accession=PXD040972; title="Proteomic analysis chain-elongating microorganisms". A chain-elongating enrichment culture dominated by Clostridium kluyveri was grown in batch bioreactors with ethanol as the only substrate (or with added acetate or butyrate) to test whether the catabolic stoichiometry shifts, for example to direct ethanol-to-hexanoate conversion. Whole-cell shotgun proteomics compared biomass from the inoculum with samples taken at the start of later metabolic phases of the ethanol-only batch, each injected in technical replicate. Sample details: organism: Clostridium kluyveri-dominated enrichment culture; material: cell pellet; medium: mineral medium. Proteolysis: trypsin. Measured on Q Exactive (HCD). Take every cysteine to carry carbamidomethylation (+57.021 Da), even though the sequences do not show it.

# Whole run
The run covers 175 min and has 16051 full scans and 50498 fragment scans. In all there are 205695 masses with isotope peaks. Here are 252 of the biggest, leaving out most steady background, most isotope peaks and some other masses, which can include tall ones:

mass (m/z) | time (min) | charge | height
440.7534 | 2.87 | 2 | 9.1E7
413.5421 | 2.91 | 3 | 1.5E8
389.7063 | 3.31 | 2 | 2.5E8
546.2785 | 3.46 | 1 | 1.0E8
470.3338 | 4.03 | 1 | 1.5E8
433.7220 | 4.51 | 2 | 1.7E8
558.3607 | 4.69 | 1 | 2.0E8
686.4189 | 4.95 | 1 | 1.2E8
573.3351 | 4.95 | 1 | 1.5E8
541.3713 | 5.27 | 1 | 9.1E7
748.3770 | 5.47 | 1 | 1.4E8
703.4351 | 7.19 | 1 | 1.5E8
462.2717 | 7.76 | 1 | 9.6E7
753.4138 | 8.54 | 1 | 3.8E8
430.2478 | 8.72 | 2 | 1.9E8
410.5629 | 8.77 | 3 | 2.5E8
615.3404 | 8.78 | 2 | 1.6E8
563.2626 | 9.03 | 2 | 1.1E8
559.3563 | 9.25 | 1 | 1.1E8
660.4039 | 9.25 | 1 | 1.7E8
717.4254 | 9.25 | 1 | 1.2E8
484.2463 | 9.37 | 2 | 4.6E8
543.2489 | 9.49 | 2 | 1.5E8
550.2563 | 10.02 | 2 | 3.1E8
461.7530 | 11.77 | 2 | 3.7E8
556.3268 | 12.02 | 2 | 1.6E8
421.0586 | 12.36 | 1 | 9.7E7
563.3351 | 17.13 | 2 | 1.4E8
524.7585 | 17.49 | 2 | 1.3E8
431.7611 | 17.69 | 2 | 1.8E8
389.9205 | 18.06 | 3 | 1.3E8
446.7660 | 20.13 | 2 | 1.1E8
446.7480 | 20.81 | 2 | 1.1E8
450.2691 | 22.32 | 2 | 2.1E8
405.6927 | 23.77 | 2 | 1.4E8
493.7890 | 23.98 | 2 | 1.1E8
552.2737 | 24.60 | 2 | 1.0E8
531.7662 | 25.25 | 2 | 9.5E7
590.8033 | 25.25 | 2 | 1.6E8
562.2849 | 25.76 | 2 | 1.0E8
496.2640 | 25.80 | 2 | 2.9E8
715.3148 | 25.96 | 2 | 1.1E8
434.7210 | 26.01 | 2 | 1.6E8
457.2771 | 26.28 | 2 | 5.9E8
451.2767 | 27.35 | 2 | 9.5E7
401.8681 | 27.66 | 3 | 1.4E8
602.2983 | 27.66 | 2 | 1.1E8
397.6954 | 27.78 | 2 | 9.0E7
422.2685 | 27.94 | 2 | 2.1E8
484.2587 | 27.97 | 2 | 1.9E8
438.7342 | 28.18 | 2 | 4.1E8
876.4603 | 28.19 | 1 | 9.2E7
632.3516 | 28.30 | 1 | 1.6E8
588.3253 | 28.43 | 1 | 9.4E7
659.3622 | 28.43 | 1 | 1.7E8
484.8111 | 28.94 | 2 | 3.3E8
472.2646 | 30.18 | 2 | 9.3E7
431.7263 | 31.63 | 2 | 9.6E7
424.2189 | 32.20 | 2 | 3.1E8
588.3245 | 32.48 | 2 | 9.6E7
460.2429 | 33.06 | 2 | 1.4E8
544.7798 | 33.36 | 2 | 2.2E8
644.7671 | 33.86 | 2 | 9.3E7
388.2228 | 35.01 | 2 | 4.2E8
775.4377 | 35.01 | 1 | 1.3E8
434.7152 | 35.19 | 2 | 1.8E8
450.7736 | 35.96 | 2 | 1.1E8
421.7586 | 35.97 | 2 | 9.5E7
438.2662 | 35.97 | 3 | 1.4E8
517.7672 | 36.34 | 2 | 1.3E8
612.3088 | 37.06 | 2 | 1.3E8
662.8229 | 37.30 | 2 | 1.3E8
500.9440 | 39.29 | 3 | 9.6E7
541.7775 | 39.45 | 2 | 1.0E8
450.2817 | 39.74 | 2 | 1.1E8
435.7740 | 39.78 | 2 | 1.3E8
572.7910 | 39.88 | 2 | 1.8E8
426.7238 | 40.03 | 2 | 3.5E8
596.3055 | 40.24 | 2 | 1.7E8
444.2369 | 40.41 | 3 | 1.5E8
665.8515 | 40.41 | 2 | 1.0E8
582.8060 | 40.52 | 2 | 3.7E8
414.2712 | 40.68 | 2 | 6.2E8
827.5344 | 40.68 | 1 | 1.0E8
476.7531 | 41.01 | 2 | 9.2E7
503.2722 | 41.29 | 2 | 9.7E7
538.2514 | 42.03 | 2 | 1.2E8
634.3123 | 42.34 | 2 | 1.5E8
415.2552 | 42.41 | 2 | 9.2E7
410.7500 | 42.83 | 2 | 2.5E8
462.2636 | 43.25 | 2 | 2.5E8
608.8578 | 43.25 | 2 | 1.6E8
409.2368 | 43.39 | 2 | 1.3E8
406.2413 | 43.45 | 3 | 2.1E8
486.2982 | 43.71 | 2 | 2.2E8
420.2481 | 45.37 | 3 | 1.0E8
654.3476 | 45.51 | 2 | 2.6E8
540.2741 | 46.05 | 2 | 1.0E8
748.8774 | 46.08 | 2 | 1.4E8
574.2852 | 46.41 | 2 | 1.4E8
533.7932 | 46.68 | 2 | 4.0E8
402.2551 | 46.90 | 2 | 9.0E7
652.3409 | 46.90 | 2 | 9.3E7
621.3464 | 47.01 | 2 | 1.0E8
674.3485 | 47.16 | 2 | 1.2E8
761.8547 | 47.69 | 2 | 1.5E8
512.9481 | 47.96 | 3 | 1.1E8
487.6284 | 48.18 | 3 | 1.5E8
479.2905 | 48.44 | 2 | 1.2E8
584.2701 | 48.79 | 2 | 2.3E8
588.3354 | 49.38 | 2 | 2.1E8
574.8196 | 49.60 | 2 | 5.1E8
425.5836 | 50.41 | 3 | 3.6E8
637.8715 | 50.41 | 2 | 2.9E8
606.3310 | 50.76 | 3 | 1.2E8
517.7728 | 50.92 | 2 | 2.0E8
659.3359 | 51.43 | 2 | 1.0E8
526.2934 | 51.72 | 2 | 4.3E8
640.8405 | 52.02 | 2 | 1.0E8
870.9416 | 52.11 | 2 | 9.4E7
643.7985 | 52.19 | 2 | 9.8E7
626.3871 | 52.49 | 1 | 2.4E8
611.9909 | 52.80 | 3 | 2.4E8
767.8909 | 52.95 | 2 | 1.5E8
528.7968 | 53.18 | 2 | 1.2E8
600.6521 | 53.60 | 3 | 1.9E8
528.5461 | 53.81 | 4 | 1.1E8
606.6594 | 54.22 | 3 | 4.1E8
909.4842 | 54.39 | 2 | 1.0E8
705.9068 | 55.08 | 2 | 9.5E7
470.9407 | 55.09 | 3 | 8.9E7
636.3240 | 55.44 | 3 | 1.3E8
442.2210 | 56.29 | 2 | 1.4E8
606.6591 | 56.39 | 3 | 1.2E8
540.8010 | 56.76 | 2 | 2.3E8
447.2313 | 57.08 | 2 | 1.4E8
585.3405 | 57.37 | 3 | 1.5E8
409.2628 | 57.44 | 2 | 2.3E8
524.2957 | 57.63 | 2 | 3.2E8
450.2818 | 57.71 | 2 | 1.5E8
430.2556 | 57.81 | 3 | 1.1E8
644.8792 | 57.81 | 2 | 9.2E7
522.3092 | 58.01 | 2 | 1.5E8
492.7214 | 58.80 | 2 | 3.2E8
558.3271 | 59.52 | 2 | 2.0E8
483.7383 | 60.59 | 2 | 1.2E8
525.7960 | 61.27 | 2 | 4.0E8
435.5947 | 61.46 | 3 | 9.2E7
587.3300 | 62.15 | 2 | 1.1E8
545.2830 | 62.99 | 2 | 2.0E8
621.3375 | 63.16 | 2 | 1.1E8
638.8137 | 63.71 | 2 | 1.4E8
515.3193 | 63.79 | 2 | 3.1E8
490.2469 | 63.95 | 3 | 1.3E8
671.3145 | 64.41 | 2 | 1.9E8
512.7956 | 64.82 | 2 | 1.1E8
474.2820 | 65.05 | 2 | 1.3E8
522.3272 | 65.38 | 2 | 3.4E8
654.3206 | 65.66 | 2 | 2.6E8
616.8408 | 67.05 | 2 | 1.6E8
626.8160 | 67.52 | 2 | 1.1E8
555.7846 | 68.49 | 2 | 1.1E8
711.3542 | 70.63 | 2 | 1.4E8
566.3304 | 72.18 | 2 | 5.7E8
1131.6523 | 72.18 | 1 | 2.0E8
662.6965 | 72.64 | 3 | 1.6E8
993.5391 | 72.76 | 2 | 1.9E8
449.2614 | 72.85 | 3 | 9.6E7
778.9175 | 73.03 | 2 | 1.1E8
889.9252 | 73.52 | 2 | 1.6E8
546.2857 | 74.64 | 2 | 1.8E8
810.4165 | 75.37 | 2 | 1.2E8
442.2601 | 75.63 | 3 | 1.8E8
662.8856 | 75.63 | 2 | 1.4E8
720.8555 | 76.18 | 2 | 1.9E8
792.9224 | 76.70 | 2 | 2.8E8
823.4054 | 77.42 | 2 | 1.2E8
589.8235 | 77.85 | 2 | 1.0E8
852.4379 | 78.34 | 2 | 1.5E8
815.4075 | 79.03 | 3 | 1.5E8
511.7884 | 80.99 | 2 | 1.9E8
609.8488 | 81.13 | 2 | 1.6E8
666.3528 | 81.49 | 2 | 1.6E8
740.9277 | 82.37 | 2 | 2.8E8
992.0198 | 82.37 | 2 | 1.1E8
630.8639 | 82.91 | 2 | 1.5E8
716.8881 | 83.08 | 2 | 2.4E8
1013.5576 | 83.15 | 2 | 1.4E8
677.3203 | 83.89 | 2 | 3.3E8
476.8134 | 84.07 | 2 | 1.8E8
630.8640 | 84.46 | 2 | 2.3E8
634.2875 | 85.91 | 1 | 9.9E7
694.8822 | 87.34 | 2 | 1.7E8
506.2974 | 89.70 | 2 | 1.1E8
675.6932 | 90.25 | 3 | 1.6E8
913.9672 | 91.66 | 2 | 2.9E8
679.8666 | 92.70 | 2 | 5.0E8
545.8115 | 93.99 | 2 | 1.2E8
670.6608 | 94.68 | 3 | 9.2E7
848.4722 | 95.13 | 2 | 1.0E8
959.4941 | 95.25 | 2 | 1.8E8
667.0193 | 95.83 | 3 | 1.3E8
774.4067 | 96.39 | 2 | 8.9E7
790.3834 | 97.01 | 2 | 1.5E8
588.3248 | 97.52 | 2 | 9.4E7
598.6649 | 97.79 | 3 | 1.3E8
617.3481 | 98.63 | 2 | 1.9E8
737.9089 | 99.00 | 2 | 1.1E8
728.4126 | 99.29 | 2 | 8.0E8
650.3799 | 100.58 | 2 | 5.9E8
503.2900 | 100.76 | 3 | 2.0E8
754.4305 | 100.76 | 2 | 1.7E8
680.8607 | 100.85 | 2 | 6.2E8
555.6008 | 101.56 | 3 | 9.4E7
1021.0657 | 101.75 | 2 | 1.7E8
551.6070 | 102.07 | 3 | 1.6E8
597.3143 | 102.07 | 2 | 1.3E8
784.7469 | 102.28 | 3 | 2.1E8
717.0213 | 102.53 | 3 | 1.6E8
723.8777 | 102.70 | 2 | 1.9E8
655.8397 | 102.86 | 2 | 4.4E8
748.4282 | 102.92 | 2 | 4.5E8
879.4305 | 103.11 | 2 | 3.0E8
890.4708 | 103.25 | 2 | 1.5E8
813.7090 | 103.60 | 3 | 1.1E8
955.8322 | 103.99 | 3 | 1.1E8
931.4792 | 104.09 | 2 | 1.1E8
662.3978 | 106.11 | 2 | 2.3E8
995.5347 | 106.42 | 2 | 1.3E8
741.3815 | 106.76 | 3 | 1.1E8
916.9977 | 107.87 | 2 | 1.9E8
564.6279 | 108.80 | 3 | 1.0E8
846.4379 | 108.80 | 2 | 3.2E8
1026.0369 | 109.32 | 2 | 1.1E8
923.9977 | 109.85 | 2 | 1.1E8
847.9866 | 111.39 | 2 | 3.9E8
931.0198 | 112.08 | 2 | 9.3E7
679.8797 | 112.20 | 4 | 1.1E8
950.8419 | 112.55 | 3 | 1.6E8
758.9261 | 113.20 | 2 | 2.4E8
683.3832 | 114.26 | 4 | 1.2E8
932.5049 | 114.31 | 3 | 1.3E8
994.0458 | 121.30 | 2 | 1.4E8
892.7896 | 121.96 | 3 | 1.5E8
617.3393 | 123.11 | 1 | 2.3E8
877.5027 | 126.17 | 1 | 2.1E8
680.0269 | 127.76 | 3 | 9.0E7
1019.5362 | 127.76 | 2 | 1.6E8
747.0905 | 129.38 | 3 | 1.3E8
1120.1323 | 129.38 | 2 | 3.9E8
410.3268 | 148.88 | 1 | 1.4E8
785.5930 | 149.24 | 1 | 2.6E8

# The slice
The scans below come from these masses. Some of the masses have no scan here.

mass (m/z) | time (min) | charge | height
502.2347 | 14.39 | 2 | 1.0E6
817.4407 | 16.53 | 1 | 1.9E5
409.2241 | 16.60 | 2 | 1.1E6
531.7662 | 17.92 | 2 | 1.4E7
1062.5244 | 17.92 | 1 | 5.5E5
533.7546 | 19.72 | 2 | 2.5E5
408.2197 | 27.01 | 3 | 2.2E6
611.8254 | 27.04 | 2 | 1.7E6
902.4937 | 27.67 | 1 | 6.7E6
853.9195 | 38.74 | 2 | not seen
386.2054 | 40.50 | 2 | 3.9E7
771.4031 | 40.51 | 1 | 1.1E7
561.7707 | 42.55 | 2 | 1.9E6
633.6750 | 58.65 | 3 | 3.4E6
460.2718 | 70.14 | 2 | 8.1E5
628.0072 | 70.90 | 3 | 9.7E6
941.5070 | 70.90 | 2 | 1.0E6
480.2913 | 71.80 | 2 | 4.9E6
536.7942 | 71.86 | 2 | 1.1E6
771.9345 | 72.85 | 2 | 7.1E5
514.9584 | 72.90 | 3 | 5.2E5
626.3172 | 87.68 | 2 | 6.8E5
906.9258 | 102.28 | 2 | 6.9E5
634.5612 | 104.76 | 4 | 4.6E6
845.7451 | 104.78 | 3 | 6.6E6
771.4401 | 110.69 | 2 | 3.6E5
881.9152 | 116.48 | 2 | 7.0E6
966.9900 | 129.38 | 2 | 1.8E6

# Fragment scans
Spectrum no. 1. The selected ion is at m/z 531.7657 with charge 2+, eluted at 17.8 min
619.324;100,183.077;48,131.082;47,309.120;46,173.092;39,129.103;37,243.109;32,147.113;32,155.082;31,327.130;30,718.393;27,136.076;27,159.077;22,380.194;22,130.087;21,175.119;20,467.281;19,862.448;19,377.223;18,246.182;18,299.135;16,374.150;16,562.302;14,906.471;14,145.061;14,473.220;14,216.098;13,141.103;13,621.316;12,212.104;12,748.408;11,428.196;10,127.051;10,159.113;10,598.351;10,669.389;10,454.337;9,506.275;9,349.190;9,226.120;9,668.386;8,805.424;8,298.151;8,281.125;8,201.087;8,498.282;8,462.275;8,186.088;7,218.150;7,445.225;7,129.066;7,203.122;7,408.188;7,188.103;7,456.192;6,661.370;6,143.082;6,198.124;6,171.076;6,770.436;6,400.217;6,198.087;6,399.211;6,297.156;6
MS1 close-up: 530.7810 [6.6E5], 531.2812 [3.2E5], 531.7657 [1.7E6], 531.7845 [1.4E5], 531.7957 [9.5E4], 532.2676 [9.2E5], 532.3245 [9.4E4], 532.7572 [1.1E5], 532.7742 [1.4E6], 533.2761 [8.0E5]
Marked peaks: 147.113 y1 | 246.182 y2 | 377.223 y3 | 562.302 y5 | 619.324 y6 | 718.393 y7 | 805.424 y8 | 862.448 y9 | 201.087 b2 | 129.103 y1-H2O | 130.087 y1-NH3 | 183.077 b2-H2O | 327.130 b4-H2O | 173.092 a2 | 198.087 int(AGS-H2O) | 216.098 int(AGS) | 243.109 int(GGQ) | 374.150 int(GGQM)
Leading candidate: EAGSVGGQMVK (very strong)

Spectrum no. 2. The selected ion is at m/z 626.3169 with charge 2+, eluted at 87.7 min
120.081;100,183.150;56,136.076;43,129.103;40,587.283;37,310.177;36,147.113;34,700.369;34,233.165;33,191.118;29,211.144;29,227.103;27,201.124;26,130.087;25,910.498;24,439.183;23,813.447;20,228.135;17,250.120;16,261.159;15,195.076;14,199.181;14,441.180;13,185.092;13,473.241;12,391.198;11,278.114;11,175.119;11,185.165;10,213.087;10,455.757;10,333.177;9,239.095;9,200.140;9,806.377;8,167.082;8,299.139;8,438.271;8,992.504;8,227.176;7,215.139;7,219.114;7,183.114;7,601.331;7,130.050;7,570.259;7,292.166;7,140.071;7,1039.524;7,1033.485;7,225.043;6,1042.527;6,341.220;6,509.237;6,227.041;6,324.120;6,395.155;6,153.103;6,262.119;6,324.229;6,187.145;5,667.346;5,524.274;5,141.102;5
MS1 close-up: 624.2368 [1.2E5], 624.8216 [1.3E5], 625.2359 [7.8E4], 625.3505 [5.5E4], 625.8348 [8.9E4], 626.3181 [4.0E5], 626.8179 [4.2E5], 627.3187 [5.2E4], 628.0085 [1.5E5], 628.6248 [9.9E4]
Marked peaks: 147.113 y1 | 310.177 y2 | 473.241 y3 | 587.283 y4 | 700.369 y5 | 813.447 y6 | 910.498 y7 | 455.757 y7^2 | 213.087 b2 | 439.183 b4 | 129.103 y1-H2O | 130.087 y1-NH3 | 292.166 y2-H2O | 570.259 y4-NH3 | 195.076 b2-H2O | 324.120 b3-H2O | 185.092 a2 | 324.229 int(PLI) | 341.220 int(LIN) | 391.198 int(INY) | 438.271 int(PLIN) | 441.180 int(NYY) | 601.331 int(PLINY) | 136.076 imm(Y)
Leading candidate: [Gln->pyro-Glu]-QTEPLINYYK (very strong)

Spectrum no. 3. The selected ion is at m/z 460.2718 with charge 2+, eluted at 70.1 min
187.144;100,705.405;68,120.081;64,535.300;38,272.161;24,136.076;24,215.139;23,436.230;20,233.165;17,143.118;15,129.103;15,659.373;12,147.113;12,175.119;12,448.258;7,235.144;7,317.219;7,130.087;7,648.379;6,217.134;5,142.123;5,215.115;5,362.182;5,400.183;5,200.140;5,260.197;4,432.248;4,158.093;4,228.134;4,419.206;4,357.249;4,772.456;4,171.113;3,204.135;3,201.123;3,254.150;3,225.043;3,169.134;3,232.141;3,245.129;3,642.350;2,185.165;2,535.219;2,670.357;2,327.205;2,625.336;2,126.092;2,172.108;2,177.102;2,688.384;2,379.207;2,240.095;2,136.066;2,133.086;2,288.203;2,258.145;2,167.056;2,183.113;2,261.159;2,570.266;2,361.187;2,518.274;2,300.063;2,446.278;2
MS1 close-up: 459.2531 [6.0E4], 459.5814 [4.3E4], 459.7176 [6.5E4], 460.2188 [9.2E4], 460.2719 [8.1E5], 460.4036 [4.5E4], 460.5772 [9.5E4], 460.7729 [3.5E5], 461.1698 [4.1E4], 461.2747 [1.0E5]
Marked peaks: 175.119 y1 | 232.141 y2 | 379.207 y3 | 436.230 y4 | 535.300 y5 | 648.379 y6 | 705.405 y7 | 215.139 b2 | 272.161 b3 | 158.093 y1-NH3 | 215.115 y2-NH3 | 362.182 y3-NH3 | 419.206 y4-NH3 | 518.274 y5-NH3 | 688.384 y7-NH3 | 254.150 b3-H2O | 187.144 a2 | 143.118 int(LG-CO) | 171.113 int(LG) | 327.205 int(GIVG) | 361.187 int(VGFG) | 120.081 imm(F)
Leading candidate: TLGIVGFGR (very strong)

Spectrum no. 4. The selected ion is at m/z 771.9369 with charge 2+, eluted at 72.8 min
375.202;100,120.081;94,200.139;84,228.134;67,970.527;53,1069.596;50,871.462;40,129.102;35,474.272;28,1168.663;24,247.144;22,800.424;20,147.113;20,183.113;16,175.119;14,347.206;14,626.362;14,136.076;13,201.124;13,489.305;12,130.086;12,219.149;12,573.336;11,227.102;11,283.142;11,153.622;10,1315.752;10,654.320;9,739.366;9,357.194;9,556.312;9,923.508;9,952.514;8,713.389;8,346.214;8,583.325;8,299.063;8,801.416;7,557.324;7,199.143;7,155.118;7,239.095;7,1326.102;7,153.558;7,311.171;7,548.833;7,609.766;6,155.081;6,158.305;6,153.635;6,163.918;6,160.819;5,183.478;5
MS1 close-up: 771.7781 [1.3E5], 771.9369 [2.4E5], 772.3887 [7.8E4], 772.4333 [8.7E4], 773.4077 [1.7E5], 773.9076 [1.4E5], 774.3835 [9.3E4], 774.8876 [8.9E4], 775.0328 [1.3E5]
Marked peaks: 147.113 y1 | 489.305 y5 | 626.362 y6 | 713.389 y7 | 357.194 y7^2 | 800.424 y8 | 871.462 y9 | 970.527 y10 | 1069.596 y11 | 1168.663 y12 | 1315.752 y13 | 228.134 b2 | 375.202 b3 | 474.272 b4 | 573.336 b5 | 129.102 y1-H2O | 130.086 y1-NH3 | 201.124 y2-NH3 | 952.514 y10-H2O | 556.312 b5-NH3 | 200.139 a2 | 347.206 a3 | 199.143 int(VV) | 219.149 int(FV-CO) | 247.144 int(FV) | 346.214 int(FVV) | 120.081 imm(F)
Leading candidate: NLFVVVASSHGTLAK (very strong)

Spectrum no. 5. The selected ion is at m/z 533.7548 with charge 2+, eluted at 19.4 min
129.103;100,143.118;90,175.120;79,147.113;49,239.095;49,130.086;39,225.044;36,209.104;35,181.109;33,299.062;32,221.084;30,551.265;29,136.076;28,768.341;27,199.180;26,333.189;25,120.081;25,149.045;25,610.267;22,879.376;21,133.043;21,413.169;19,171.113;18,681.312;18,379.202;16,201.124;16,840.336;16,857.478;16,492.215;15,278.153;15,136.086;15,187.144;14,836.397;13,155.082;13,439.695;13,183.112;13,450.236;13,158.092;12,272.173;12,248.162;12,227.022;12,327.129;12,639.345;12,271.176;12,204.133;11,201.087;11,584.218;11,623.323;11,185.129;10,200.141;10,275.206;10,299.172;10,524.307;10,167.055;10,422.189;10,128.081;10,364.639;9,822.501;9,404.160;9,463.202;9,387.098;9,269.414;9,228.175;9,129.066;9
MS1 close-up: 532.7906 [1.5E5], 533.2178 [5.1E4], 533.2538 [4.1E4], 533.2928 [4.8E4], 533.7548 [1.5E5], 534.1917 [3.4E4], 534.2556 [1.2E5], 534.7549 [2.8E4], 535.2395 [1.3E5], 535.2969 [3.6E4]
Marked peaks: 147.113 y1 | 278.153 y2 | 379.202 y3 | 450.236 y4 | 610.267 y5 | 681.312 y6 | 768.341 y7 | 171.113 b2 | 299.172 b3 | 129.103 y1-H2O | 130.086 y1-NH3 | 879.376 y8-NH3 | 439.695 y8-H2O^2 | 143.118 a2 | 271.176 a3 | 404.160 int(ACAT) | 133.043 imm(C(cam))
Leading candidate: GIQSACATMK (very strong)

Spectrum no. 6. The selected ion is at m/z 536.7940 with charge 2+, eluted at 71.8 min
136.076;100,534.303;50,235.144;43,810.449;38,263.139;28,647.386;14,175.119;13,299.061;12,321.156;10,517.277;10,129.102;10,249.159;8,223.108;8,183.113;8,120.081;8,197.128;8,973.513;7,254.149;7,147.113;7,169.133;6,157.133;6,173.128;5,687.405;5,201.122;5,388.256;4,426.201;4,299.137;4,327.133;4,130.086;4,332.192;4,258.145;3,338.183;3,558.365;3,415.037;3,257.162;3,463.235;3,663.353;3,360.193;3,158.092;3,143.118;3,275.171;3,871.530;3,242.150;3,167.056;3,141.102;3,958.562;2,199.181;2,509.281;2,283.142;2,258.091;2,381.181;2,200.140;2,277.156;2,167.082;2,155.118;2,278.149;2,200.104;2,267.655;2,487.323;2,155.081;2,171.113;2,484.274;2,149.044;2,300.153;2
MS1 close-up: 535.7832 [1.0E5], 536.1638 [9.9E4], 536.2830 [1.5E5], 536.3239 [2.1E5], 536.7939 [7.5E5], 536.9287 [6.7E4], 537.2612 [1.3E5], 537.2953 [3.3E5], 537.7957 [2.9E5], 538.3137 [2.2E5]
Marked peaks: 175.119 y1 | 338.183 y2 | 534.303 y4 | 267.655 y4^2 | 647.386 y5 | 810.449 y6 | 973.513 y7 | 263.139 b2 | 426.201 b3 | 158.092 y1-NH3 | 321.156 y2-NH3 | 517.277 y4-NH3 | 235.144 a2 | 169.133 int(PV-CO) | 197.128 int(PV) | 249.159 int(YI-CO) | 277.156 int(YI) | 299.137 int(YY-CO) | 327.133 int(YY) | 360.193 int(PVY) | 136.076 imm(Y)
Leading candidate: VYYIPVYR (very strong)

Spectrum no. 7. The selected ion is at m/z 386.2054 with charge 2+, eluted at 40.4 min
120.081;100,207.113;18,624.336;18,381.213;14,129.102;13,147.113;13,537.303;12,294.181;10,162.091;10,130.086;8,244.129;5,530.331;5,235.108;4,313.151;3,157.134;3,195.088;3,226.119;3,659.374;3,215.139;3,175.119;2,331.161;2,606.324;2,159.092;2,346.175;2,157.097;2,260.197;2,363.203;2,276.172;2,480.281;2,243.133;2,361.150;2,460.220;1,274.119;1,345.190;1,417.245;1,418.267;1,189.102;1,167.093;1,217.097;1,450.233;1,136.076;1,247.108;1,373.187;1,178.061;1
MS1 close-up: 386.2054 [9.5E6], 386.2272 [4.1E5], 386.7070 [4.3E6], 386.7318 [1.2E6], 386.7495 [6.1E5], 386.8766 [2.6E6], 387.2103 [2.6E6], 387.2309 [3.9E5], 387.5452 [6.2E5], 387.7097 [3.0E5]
Marked peaks: 147.113 y1 | 294.181 y2 | 381.213 y3 | 480.281 y4 | 537.303 y5 | 624.336 y6 | 235.108 b2 | 129.102 y1-H2O | 130.086 y1-NH3 | 276.172 y2-H2O | 363.203 y3-H2O | 606.324 y6-H2O | 217.097 b2-H2O | 274.119 b3-H2O | 373.187 b4-H2O | 460.220 b5-H2O | 207.113 a2 | 157.097 int(GV) | 226.119 int(SGV-H2O) | 244.129 int(SGV) | 331.161 int(SGVS) | 120.081 imm(F)
Leading candidate: FSGVSFK (strong)

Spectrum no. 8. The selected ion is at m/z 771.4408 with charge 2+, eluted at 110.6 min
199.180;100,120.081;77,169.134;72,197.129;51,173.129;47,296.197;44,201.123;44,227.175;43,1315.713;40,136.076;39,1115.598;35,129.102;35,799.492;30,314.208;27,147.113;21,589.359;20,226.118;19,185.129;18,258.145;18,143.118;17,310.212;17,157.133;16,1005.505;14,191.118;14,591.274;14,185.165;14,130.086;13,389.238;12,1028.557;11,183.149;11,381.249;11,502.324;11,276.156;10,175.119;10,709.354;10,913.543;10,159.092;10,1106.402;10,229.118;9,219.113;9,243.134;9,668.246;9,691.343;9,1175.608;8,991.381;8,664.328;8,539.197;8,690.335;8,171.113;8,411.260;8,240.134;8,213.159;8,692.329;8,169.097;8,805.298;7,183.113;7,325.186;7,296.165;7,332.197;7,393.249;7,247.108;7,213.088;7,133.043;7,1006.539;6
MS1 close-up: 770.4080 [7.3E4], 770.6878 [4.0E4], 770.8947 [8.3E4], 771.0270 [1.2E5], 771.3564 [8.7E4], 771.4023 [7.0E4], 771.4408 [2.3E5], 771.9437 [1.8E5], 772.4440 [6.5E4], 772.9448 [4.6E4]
Marked peaks: 147.113 y1 | 276.156 y2 | 389.238 y3 | 502.324 y4 | 589.359 y5 | 799.492 y7 | 913.543 y8 | 1028.557 y9 | 1115.598 y10 | 1315.713 y12 | 227.175 b2 | 314.208 b3 | 129.102 y1-H2O | 130.086 y1-NH3 | 258.145 y2-H2O | 296.197 b3-H2O | 199.180 a2 | 325.186 int(NPL) | 411.260 int(PLSL)
Leading candidate: IISISDNPLSLIEK (very strong)

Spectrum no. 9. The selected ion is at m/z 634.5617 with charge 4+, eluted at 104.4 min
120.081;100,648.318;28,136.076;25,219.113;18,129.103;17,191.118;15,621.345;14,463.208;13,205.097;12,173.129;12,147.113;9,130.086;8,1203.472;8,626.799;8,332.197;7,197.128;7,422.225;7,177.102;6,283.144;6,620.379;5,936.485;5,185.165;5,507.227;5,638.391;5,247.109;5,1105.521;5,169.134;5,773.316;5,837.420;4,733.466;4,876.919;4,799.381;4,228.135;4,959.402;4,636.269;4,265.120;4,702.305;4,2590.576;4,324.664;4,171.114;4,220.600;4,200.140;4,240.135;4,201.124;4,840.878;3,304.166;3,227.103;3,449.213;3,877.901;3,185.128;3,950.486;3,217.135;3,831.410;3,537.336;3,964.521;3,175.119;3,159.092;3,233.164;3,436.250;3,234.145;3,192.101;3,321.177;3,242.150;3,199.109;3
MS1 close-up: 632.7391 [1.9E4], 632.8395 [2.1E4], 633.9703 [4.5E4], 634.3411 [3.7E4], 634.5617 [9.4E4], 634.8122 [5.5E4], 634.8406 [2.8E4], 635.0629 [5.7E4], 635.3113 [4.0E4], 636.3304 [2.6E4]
Marked peaks: 147.113 y1 | 507.227 y4 | 636.269 y5 | 773.316 y6 | 959.402 y7 | 1203.472 y9 | 702.305 y11^2 | 638.391 b6 | 950.486 b16^2 | 129.103 y1-H2O | 130.086 y1-NH3 | 240.135 b2-H2O | 620.379 b6-H2O | 733.466 b7-H2O | 169.134 int(PV-CO) | 173.129 int(TV-CO) | 185.128 int(LA) | 191.118 int(AF-CO) | 197.128 int(PV) | 201.124 int(TV) | 219.113 int(AF) | 247.109 int(YT-H2O) | 265.120 int(YT) | 332.197 int(LAF) | 120.081 imm(F) | 136.076 imm(Y) | 159.092 imm(W)
Leading candidate: EKLAPVLAFYTVEDWHEACEK (strong)

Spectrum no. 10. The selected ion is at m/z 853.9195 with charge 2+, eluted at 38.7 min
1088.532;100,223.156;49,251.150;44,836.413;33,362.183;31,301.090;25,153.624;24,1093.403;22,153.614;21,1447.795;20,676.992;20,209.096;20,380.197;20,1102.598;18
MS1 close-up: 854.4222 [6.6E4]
Marked peaks: 1088.532 y9 | 251.150 b2 | 380.197 b3 | 362.183 b3-H2O | 223.156 a2
Leading candidate: HIETHPDFIQPESR isolated at M+1 (weak)

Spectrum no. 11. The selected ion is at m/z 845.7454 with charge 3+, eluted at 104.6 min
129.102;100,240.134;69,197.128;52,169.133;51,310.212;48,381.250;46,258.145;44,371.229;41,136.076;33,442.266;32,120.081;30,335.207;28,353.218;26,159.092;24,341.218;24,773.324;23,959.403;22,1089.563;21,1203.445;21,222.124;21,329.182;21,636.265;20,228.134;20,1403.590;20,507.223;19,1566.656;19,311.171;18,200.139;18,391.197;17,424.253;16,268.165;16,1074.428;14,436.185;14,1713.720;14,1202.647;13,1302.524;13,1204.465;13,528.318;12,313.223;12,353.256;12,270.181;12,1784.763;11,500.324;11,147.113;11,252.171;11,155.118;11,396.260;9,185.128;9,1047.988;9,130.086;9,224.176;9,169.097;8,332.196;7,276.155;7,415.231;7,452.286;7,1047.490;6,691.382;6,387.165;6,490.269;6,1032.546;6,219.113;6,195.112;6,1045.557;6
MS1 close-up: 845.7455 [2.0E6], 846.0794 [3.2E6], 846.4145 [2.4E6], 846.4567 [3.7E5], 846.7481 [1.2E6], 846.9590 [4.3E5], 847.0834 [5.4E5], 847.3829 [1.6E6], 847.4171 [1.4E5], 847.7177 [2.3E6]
The same neutral mass as scan 9, in a different charge state and at about the same time. Shared peaks include scan 9's y1, y4, y5, y6 and y7.
Marked peaks: 147.113 y1 | 276.155 y2 | 436.185 y3 | 507.223 y4 | 636.265 y5 | 773.324 y6 | 387.165 y6^2 | 959.403 y7 | 1074.428 y8 | 1403.590 y11 | 1566.656 y12 | 1713.720 y13 | 1784.763 y14 | 1047.490 y17^2 | 258.145 b2 | 371.229 b3 | 442.266 b4 | 129.102 y1-H2O | 130.086 y1-NH3 | 240.134 b2-H2O | 353.218 b3-H2O | 424.253 b4-H2O | 169.097 int(AP) | 169.133 int(PV-CO) | 185.128 int(LA) | 197.128 int(PV) | 219.113 int(AF) | 268.165 int(APV) | 310.212 int(PVL) | 313.223 int(KLA) | 332.196 int(LAF) | 381.250 int(LAPV) | 528.318 int(PVLAF) | 691.382 int(PVLAFY) | 120.081 imm(F) | 136.076 imm(Y) | 159.092 imm(W) | 1047.988 y17^2 13C
Leading candidate: EKLAPVLAFYTVEDWHEACEK (very strong)

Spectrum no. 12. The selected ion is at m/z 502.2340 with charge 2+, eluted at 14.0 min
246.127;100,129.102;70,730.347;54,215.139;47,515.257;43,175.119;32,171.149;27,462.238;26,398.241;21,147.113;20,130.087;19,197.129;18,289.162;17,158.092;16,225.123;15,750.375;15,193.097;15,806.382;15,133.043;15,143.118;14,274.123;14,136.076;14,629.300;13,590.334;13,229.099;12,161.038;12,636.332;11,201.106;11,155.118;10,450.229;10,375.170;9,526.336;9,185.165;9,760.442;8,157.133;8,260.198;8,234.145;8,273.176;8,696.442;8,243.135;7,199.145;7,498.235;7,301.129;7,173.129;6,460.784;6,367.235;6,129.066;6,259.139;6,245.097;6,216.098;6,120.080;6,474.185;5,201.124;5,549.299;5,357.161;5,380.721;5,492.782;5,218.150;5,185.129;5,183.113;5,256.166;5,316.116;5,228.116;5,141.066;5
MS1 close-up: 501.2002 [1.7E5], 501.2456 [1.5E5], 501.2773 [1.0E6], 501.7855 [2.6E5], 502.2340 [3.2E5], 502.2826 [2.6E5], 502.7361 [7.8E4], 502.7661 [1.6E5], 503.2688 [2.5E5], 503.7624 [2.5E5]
Marked peaks: 175.119 y1 | 289.162 y3 | 515.257 y5 | 629.300 y6 | 730.347 y7 | 274.123 b2 | 375.170 b3 | 158.092 y1-NH3 | 498.235 y5-NH3 | 357.161 b3-H2O | 133.043 a1 | 246.127 a2
Leading candidate: CITNPEGGR (very strong)

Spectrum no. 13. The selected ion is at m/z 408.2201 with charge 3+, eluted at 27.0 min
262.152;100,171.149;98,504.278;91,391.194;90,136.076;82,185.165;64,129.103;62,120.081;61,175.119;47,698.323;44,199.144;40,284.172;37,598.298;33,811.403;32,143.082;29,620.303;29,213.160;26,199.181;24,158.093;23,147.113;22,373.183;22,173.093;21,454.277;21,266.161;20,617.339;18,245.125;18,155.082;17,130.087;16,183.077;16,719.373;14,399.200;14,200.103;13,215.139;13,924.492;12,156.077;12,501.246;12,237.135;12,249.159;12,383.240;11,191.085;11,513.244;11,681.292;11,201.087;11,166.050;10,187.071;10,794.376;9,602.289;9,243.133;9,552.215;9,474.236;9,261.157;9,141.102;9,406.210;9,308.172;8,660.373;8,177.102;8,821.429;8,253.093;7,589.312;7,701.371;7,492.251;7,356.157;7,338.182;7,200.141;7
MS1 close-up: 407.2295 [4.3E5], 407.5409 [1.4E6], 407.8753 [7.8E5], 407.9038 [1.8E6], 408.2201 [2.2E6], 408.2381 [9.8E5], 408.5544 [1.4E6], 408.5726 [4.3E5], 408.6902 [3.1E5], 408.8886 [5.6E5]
Marked peaks: 175.119 y1 | 262.152 y2 | 391.194 y3 | 504.278 y4 | 660.373 y6 | 492.251 b4 | 620.303 b6 | 719.373 b7 | 158.093 y1-NH3 | 245.125 y2-NH3 | 373.183 y3-H2O | 602.289 b6-H2O | 120.081 imm(F)
Leading candidate: KFESAGVIESR (very strong)
Likely co-fragmented peptide: VVVLLGQNHDK/3 at m/z 407.90, with 147.113 y1 | 199.144 b2 | 399.200 y3 | 513.244 y4 | 698.323 y6 | 811.403 y7 | 924.492 y8

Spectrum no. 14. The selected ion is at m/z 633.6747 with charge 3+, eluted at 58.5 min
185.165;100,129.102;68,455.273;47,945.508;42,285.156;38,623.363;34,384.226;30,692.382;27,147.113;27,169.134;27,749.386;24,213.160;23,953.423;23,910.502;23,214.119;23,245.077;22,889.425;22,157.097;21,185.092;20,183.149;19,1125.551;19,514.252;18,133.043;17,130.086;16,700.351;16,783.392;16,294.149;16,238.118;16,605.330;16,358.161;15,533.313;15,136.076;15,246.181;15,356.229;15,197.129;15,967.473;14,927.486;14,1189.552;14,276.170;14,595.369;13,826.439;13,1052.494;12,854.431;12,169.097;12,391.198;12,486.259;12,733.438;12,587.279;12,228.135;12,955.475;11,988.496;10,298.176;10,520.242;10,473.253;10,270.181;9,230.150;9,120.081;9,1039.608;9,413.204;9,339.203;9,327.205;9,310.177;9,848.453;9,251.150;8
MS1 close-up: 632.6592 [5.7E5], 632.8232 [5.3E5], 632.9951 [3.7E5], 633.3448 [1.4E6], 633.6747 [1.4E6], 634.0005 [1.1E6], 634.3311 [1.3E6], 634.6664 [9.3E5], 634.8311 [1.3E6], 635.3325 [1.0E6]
Marked peaks: 147.113 y1 | 294.149 y2 | 953.423 y9 | 1052.494 y10 | 1189.552 y11 | 213.160 b2 | 270.181 b3 | 327.205 b4 | 129.102 y1-H2O | 130.086 y1-NH3 | 230.150 y2-CH4SO | 889.425 y9-CH4SO | 988.496 y10-CH4SO | 1125.551 y11-CH4SO | 185.165 a2 | 214.119 int(VGG) | 228.135 int(GVA) | 285.156 int(GGVA)
Leading candidate: LVGGVAVIHVGAATETEM[Oxidation]K isolated at M+1 (very strong)

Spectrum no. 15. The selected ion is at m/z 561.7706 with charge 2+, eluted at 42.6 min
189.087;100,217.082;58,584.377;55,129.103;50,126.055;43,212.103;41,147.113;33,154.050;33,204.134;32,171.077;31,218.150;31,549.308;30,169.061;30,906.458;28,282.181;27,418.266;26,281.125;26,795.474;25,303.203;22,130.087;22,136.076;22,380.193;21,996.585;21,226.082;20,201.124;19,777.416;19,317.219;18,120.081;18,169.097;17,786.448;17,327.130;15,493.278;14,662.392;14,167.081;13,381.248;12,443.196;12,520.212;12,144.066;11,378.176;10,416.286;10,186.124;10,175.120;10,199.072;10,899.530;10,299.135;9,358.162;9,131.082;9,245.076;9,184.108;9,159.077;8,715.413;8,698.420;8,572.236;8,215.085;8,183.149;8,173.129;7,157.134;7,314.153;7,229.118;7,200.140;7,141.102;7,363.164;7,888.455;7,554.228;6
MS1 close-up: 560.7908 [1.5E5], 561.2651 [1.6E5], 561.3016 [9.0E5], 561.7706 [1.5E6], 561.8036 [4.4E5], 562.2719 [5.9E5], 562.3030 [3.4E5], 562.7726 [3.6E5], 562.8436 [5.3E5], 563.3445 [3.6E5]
Marked peaks: 147.113 y1 | 218.150 y2 | 317.219 y3 | 418.266 y4 | 549.308 y5 | 662.392 y6 | 777.416 y7 | 906.458 y8 | 217.082 b2 | 129.103 y1-H2O | 130.087 y1-NH3 | 200.140 y2-H2O | 201.124 y2-NH3 | 888.455 y8-H2O | 199.072 b2-H2O | 189.087 a2 | 358.162 int(EDI)
Leading candidate: SEEDIMTVAK (very strong)

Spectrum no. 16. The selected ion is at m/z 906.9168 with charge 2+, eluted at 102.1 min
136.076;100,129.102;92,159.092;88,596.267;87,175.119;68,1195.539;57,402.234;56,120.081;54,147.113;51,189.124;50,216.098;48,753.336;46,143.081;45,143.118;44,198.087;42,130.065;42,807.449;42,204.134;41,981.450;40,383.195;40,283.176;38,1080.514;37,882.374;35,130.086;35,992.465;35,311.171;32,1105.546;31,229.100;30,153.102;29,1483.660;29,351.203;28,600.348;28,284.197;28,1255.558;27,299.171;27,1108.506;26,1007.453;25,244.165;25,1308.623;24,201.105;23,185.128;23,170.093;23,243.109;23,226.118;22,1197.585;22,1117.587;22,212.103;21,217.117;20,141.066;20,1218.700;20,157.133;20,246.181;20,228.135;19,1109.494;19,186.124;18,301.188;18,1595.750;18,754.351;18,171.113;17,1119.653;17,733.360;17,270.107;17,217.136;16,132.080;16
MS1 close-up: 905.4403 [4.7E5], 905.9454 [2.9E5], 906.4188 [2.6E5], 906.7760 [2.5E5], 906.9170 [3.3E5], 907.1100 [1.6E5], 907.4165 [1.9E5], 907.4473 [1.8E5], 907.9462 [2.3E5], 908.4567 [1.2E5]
Marked peaks: 147.113 y1 | 246.181 y2 | 600.348 y5 | 1007.453 y8 | 1108.506 y9 | 1255.558 y10 | 1483.660 y12 | 216.098 b3 | 129.102 y1-H2O | 130.086 y1-NH3 | 198.087 b3-H2O | 311.171 b4-H2O | 120.081 imm(F) | 159.092 imm(W)
Leading candidate: GGTLPMFTSCCPAWVK isolated at M+1 (very strong)

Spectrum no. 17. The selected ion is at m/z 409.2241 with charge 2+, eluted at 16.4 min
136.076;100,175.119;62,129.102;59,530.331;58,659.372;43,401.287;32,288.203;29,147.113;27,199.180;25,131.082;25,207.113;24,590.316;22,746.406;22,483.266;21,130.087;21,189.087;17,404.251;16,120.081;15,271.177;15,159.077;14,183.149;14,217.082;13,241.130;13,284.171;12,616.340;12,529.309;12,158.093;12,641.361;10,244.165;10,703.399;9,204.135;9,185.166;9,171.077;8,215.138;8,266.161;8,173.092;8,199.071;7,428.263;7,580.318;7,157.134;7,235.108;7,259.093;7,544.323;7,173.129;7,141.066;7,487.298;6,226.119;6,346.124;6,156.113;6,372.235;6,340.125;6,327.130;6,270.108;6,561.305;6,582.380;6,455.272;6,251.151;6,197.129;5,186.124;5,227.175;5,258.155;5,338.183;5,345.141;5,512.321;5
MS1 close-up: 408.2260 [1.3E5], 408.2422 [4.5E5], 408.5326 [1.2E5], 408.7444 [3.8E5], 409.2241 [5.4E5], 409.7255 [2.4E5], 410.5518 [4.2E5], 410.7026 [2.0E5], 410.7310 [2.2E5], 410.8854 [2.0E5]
Marked peaks: 175.119 y1 | 288.203 y2 | 401.287 y3 | 530.331 y4 | 659.372 y5 | 746.406 y6 | 159.077 b2 | 158.093 y1-NH3 | 271.177 y2-NH3 | 512.321 y4-H2O | 641.361 y5-H2O | 141.066 b2-H2O | 270.108 b3-H2O | 131.082 a2 | 346.124 int(SEE)
Leading candidate: ASEEIIR (very strong)

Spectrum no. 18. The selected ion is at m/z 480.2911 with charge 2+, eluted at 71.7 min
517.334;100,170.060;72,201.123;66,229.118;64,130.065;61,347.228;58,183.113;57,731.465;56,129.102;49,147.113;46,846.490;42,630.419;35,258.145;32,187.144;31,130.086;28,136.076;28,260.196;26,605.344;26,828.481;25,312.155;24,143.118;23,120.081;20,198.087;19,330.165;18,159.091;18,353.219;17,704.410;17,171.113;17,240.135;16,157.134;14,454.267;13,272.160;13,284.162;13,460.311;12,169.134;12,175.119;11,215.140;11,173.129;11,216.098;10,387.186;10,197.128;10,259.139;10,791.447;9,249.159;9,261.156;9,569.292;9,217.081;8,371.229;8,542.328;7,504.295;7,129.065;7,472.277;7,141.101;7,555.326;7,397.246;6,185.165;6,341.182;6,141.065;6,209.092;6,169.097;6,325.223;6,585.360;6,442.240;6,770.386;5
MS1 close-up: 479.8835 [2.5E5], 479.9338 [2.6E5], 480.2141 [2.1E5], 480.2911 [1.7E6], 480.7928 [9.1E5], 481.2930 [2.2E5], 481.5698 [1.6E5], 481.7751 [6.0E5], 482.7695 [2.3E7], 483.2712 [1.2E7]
Marked peaks: 147.113 y1 | 260.196 y2 | 347.228 y3 | 460.311 y4 | 517.334 y5 | 630.419 y6 | 731.465 y7 | 846.490 y8 | 229.118 b2 | 330.165 b3 | 129.102 y1-H2O | 130.086 y1-NH3 | 828.481 y8-H2O | 312.155 b3-H2O | 201.123 a2 | 143.118 int(LG-CO) | 171.113 int(LG) | 187.144 int(TL-CO) | 197.128 int(TL-H2O) | 215.140 int(TL) | 217.081 int(DT) | 240.135 int(GLS-H2O) | 258.145 int(GLS) | 272.160 int(TLG) | 371.229 int(LGLS) | 387.186 int(DTLG)
Leading candidate: LDTLGLSLK (very strong)

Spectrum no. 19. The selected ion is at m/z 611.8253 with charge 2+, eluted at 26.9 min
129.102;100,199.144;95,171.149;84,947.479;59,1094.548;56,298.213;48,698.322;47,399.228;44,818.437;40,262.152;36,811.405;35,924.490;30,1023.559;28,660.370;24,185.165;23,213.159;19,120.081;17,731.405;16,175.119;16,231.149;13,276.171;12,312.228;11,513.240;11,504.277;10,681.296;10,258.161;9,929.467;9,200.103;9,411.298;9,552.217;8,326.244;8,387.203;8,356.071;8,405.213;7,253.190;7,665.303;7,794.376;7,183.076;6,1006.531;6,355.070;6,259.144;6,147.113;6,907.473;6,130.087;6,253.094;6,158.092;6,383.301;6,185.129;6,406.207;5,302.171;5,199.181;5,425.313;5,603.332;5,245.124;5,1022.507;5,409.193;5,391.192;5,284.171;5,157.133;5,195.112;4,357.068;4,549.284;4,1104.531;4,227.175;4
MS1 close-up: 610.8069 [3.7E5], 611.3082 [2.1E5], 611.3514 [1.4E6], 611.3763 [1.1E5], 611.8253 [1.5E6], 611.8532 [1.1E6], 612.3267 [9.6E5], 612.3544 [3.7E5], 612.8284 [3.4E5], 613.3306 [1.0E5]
Same neutral mass as scan 13, at another charge and at about the same time. Shared peaks include scan 13's y1, y2, y3, y4 and y6.
Marked peaks: 175.119 y1 | 262.152 y2 | 391.192 y3 | 504.277 y4 | 660.370 y6 | 731.405 y7 | 818.437 y8 | 947.479 y9 | 1094.548 y10 | 276.171 b2 | 405.213 b3 | 158.092 y1-NH3 | 245.124 y2-NH3 | 929.467 y9-H2O | 258.161 b2-H2O | 259.144 b2-NH3 | 387.203 b3-H2O | 120.081 imm(F)
Leading candidate: KFESAGVIESR (very strong)

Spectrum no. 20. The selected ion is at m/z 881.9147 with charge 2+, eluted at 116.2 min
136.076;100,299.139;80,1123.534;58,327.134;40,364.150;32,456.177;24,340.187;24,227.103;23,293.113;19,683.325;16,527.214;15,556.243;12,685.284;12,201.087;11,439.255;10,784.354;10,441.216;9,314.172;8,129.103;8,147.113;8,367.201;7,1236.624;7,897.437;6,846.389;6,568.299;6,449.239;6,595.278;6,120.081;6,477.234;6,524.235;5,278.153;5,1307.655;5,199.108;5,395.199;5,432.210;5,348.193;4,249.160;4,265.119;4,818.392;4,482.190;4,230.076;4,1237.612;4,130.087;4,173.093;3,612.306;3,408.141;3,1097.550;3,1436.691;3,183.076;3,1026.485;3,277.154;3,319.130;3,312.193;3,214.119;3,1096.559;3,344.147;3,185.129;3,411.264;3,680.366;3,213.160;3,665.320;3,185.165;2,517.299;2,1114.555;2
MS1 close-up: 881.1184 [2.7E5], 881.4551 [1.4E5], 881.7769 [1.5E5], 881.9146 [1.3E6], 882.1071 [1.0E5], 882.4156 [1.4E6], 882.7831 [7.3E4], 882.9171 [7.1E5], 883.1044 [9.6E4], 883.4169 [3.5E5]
Marked peaks: 147.113 y1 | 278.153 y2 | 441.216 y3 | 556.243 y4 | 685.284 y5 | 784.354 y6 | 897.437 y7 | 1026.485 y8 | 1123.534 y9 | 1236.624 y10 | 1307.655 y11 | 1436.691 y12 | 327.134 b2 | 456.177 b3 | 527.214 b4 | 129.103 y1-H2O | 130.087 y1-NH3 | 299.139 a2 | 173.093 int(EA-CO) | 183.076 int(EA-H2O) | 185.129 int(AL) | 185.165 int(IV-CO) | 199.108 int(PE-CO) | 201.087 int(EA) | 213.160 int(IV) | 227.103 int(PE) | 265.119 int(YE-CO) | 293.113 int(YE) | 314.172 int(EAL) | 340.187 int(LPE) | 344.147 int(VEN[Deamidated]) | 364.150 int(YEA) | 408.141 int(EN[Deamidated]Y) | 439.255 int(PEIV) | 477.234 int(YEAL) | 568.299 int(PEIVE) | 683.325 int(PEIVEN[Deamidated]) | 136.076 imm(Y)
Leading candidate: YYEALPEIVEN[Deamidated]YMK (very strong)

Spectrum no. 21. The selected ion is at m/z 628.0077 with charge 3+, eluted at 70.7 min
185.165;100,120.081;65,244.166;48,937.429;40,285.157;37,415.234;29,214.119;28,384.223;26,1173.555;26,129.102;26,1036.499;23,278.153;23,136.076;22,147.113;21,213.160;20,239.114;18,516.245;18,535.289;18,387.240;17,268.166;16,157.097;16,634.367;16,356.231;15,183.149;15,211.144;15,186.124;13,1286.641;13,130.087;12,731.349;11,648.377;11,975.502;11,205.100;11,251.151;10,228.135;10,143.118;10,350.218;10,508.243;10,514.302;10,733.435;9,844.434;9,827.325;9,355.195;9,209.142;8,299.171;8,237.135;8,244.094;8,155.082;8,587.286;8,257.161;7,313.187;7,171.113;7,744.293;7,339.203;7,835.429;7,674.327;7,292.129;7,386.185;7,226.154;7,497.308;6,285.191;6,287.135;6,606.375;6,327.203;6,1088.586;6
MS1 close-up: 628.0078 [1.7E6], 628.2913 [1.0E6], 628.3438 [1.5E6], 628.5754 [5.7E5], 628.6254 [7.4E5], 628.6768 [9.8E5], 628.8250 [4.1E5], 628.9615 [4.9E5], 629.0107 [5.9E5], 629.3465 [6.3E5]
Marked peaks: 147.113 y1 | 278.153 y2 | 508.243 y4 | 937.429 y9 | 1036.499 y10 | 1173.555 y11 | 587.286 y11^2 | 1286.641 y12 | 835.429 y17^2 | 213.160 b2 | 327.203 b4 | 497.308 b6 | 129.102 y1-H2O | 130.087 y1-NH3 | 185.165 a2 | 214.119 int(VGG) | 228.135 int(GVA) | 285.157 int(GGVA) | 299.171 int(VGAA) | 313.187 int(VGGV) | 350.218 int(VIH)
Leading candidate: LVGGVAVIHVGAATETEMK (very strong)

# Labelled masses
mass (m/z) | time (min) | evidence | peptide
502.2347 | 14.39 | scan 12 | CITNPEGGR
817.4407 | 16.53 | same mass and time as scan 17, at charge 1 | ASEEIIR
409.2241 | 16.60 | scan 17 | ASEEIIR
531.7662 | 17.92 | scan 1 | EAGSVGGQMVK
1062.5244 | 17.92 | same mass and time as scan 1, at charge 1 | EAGSVGGQMVK
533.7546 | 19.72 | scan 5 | GIQSACATMK
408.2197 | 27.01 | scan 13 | KFESAGVIESR
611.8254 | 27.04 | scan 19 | KFESAGVIESR
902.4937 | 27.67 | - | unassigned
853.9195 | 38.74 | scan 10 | HIETHPDFIQPESR isolated at M+1 (uncertain)
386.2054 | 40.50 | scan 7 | FSGVSFK
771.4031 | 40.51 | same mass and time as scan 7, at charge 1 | FSGVSFK
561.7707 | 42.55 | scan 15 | SEEDIMTVAK
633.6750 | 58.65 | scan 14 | LVGGVAVIHVGAATETEM[Oxidation]K isolated at M+1
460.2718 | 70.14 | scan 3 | TLGIVGFGR
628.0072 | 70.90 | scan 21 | LVGGVAVIHVGAATETEMK
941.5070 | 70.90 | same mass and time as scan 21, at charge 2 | LVGGVAVIHVGAATETEMK
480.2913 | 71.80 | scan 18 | LDTLGLSLK
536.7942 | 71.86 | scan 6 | VYYIPVYR
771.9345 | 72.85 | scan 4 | NLFVVVASSHGTLAK
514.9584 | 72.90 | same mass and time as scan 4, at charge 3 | NLFVVVASSHGTLAK
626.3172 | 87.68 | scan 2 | [Gln->pyro-Glu]-QTEPLINYYK
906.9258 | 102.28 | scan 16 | GGTLPMFTSCCPAWVK isolated at M+1
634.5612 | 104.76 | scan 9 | EKLAPVLAFYTVEDWHEACEK
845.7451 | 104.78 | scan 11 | EKLAPVLAFYTVEDWHEACEK
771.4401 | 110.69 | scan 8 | IISISDNPLSLIEK
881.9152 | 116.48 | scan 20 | YYEALPEIVEN[Deamidated]YMK
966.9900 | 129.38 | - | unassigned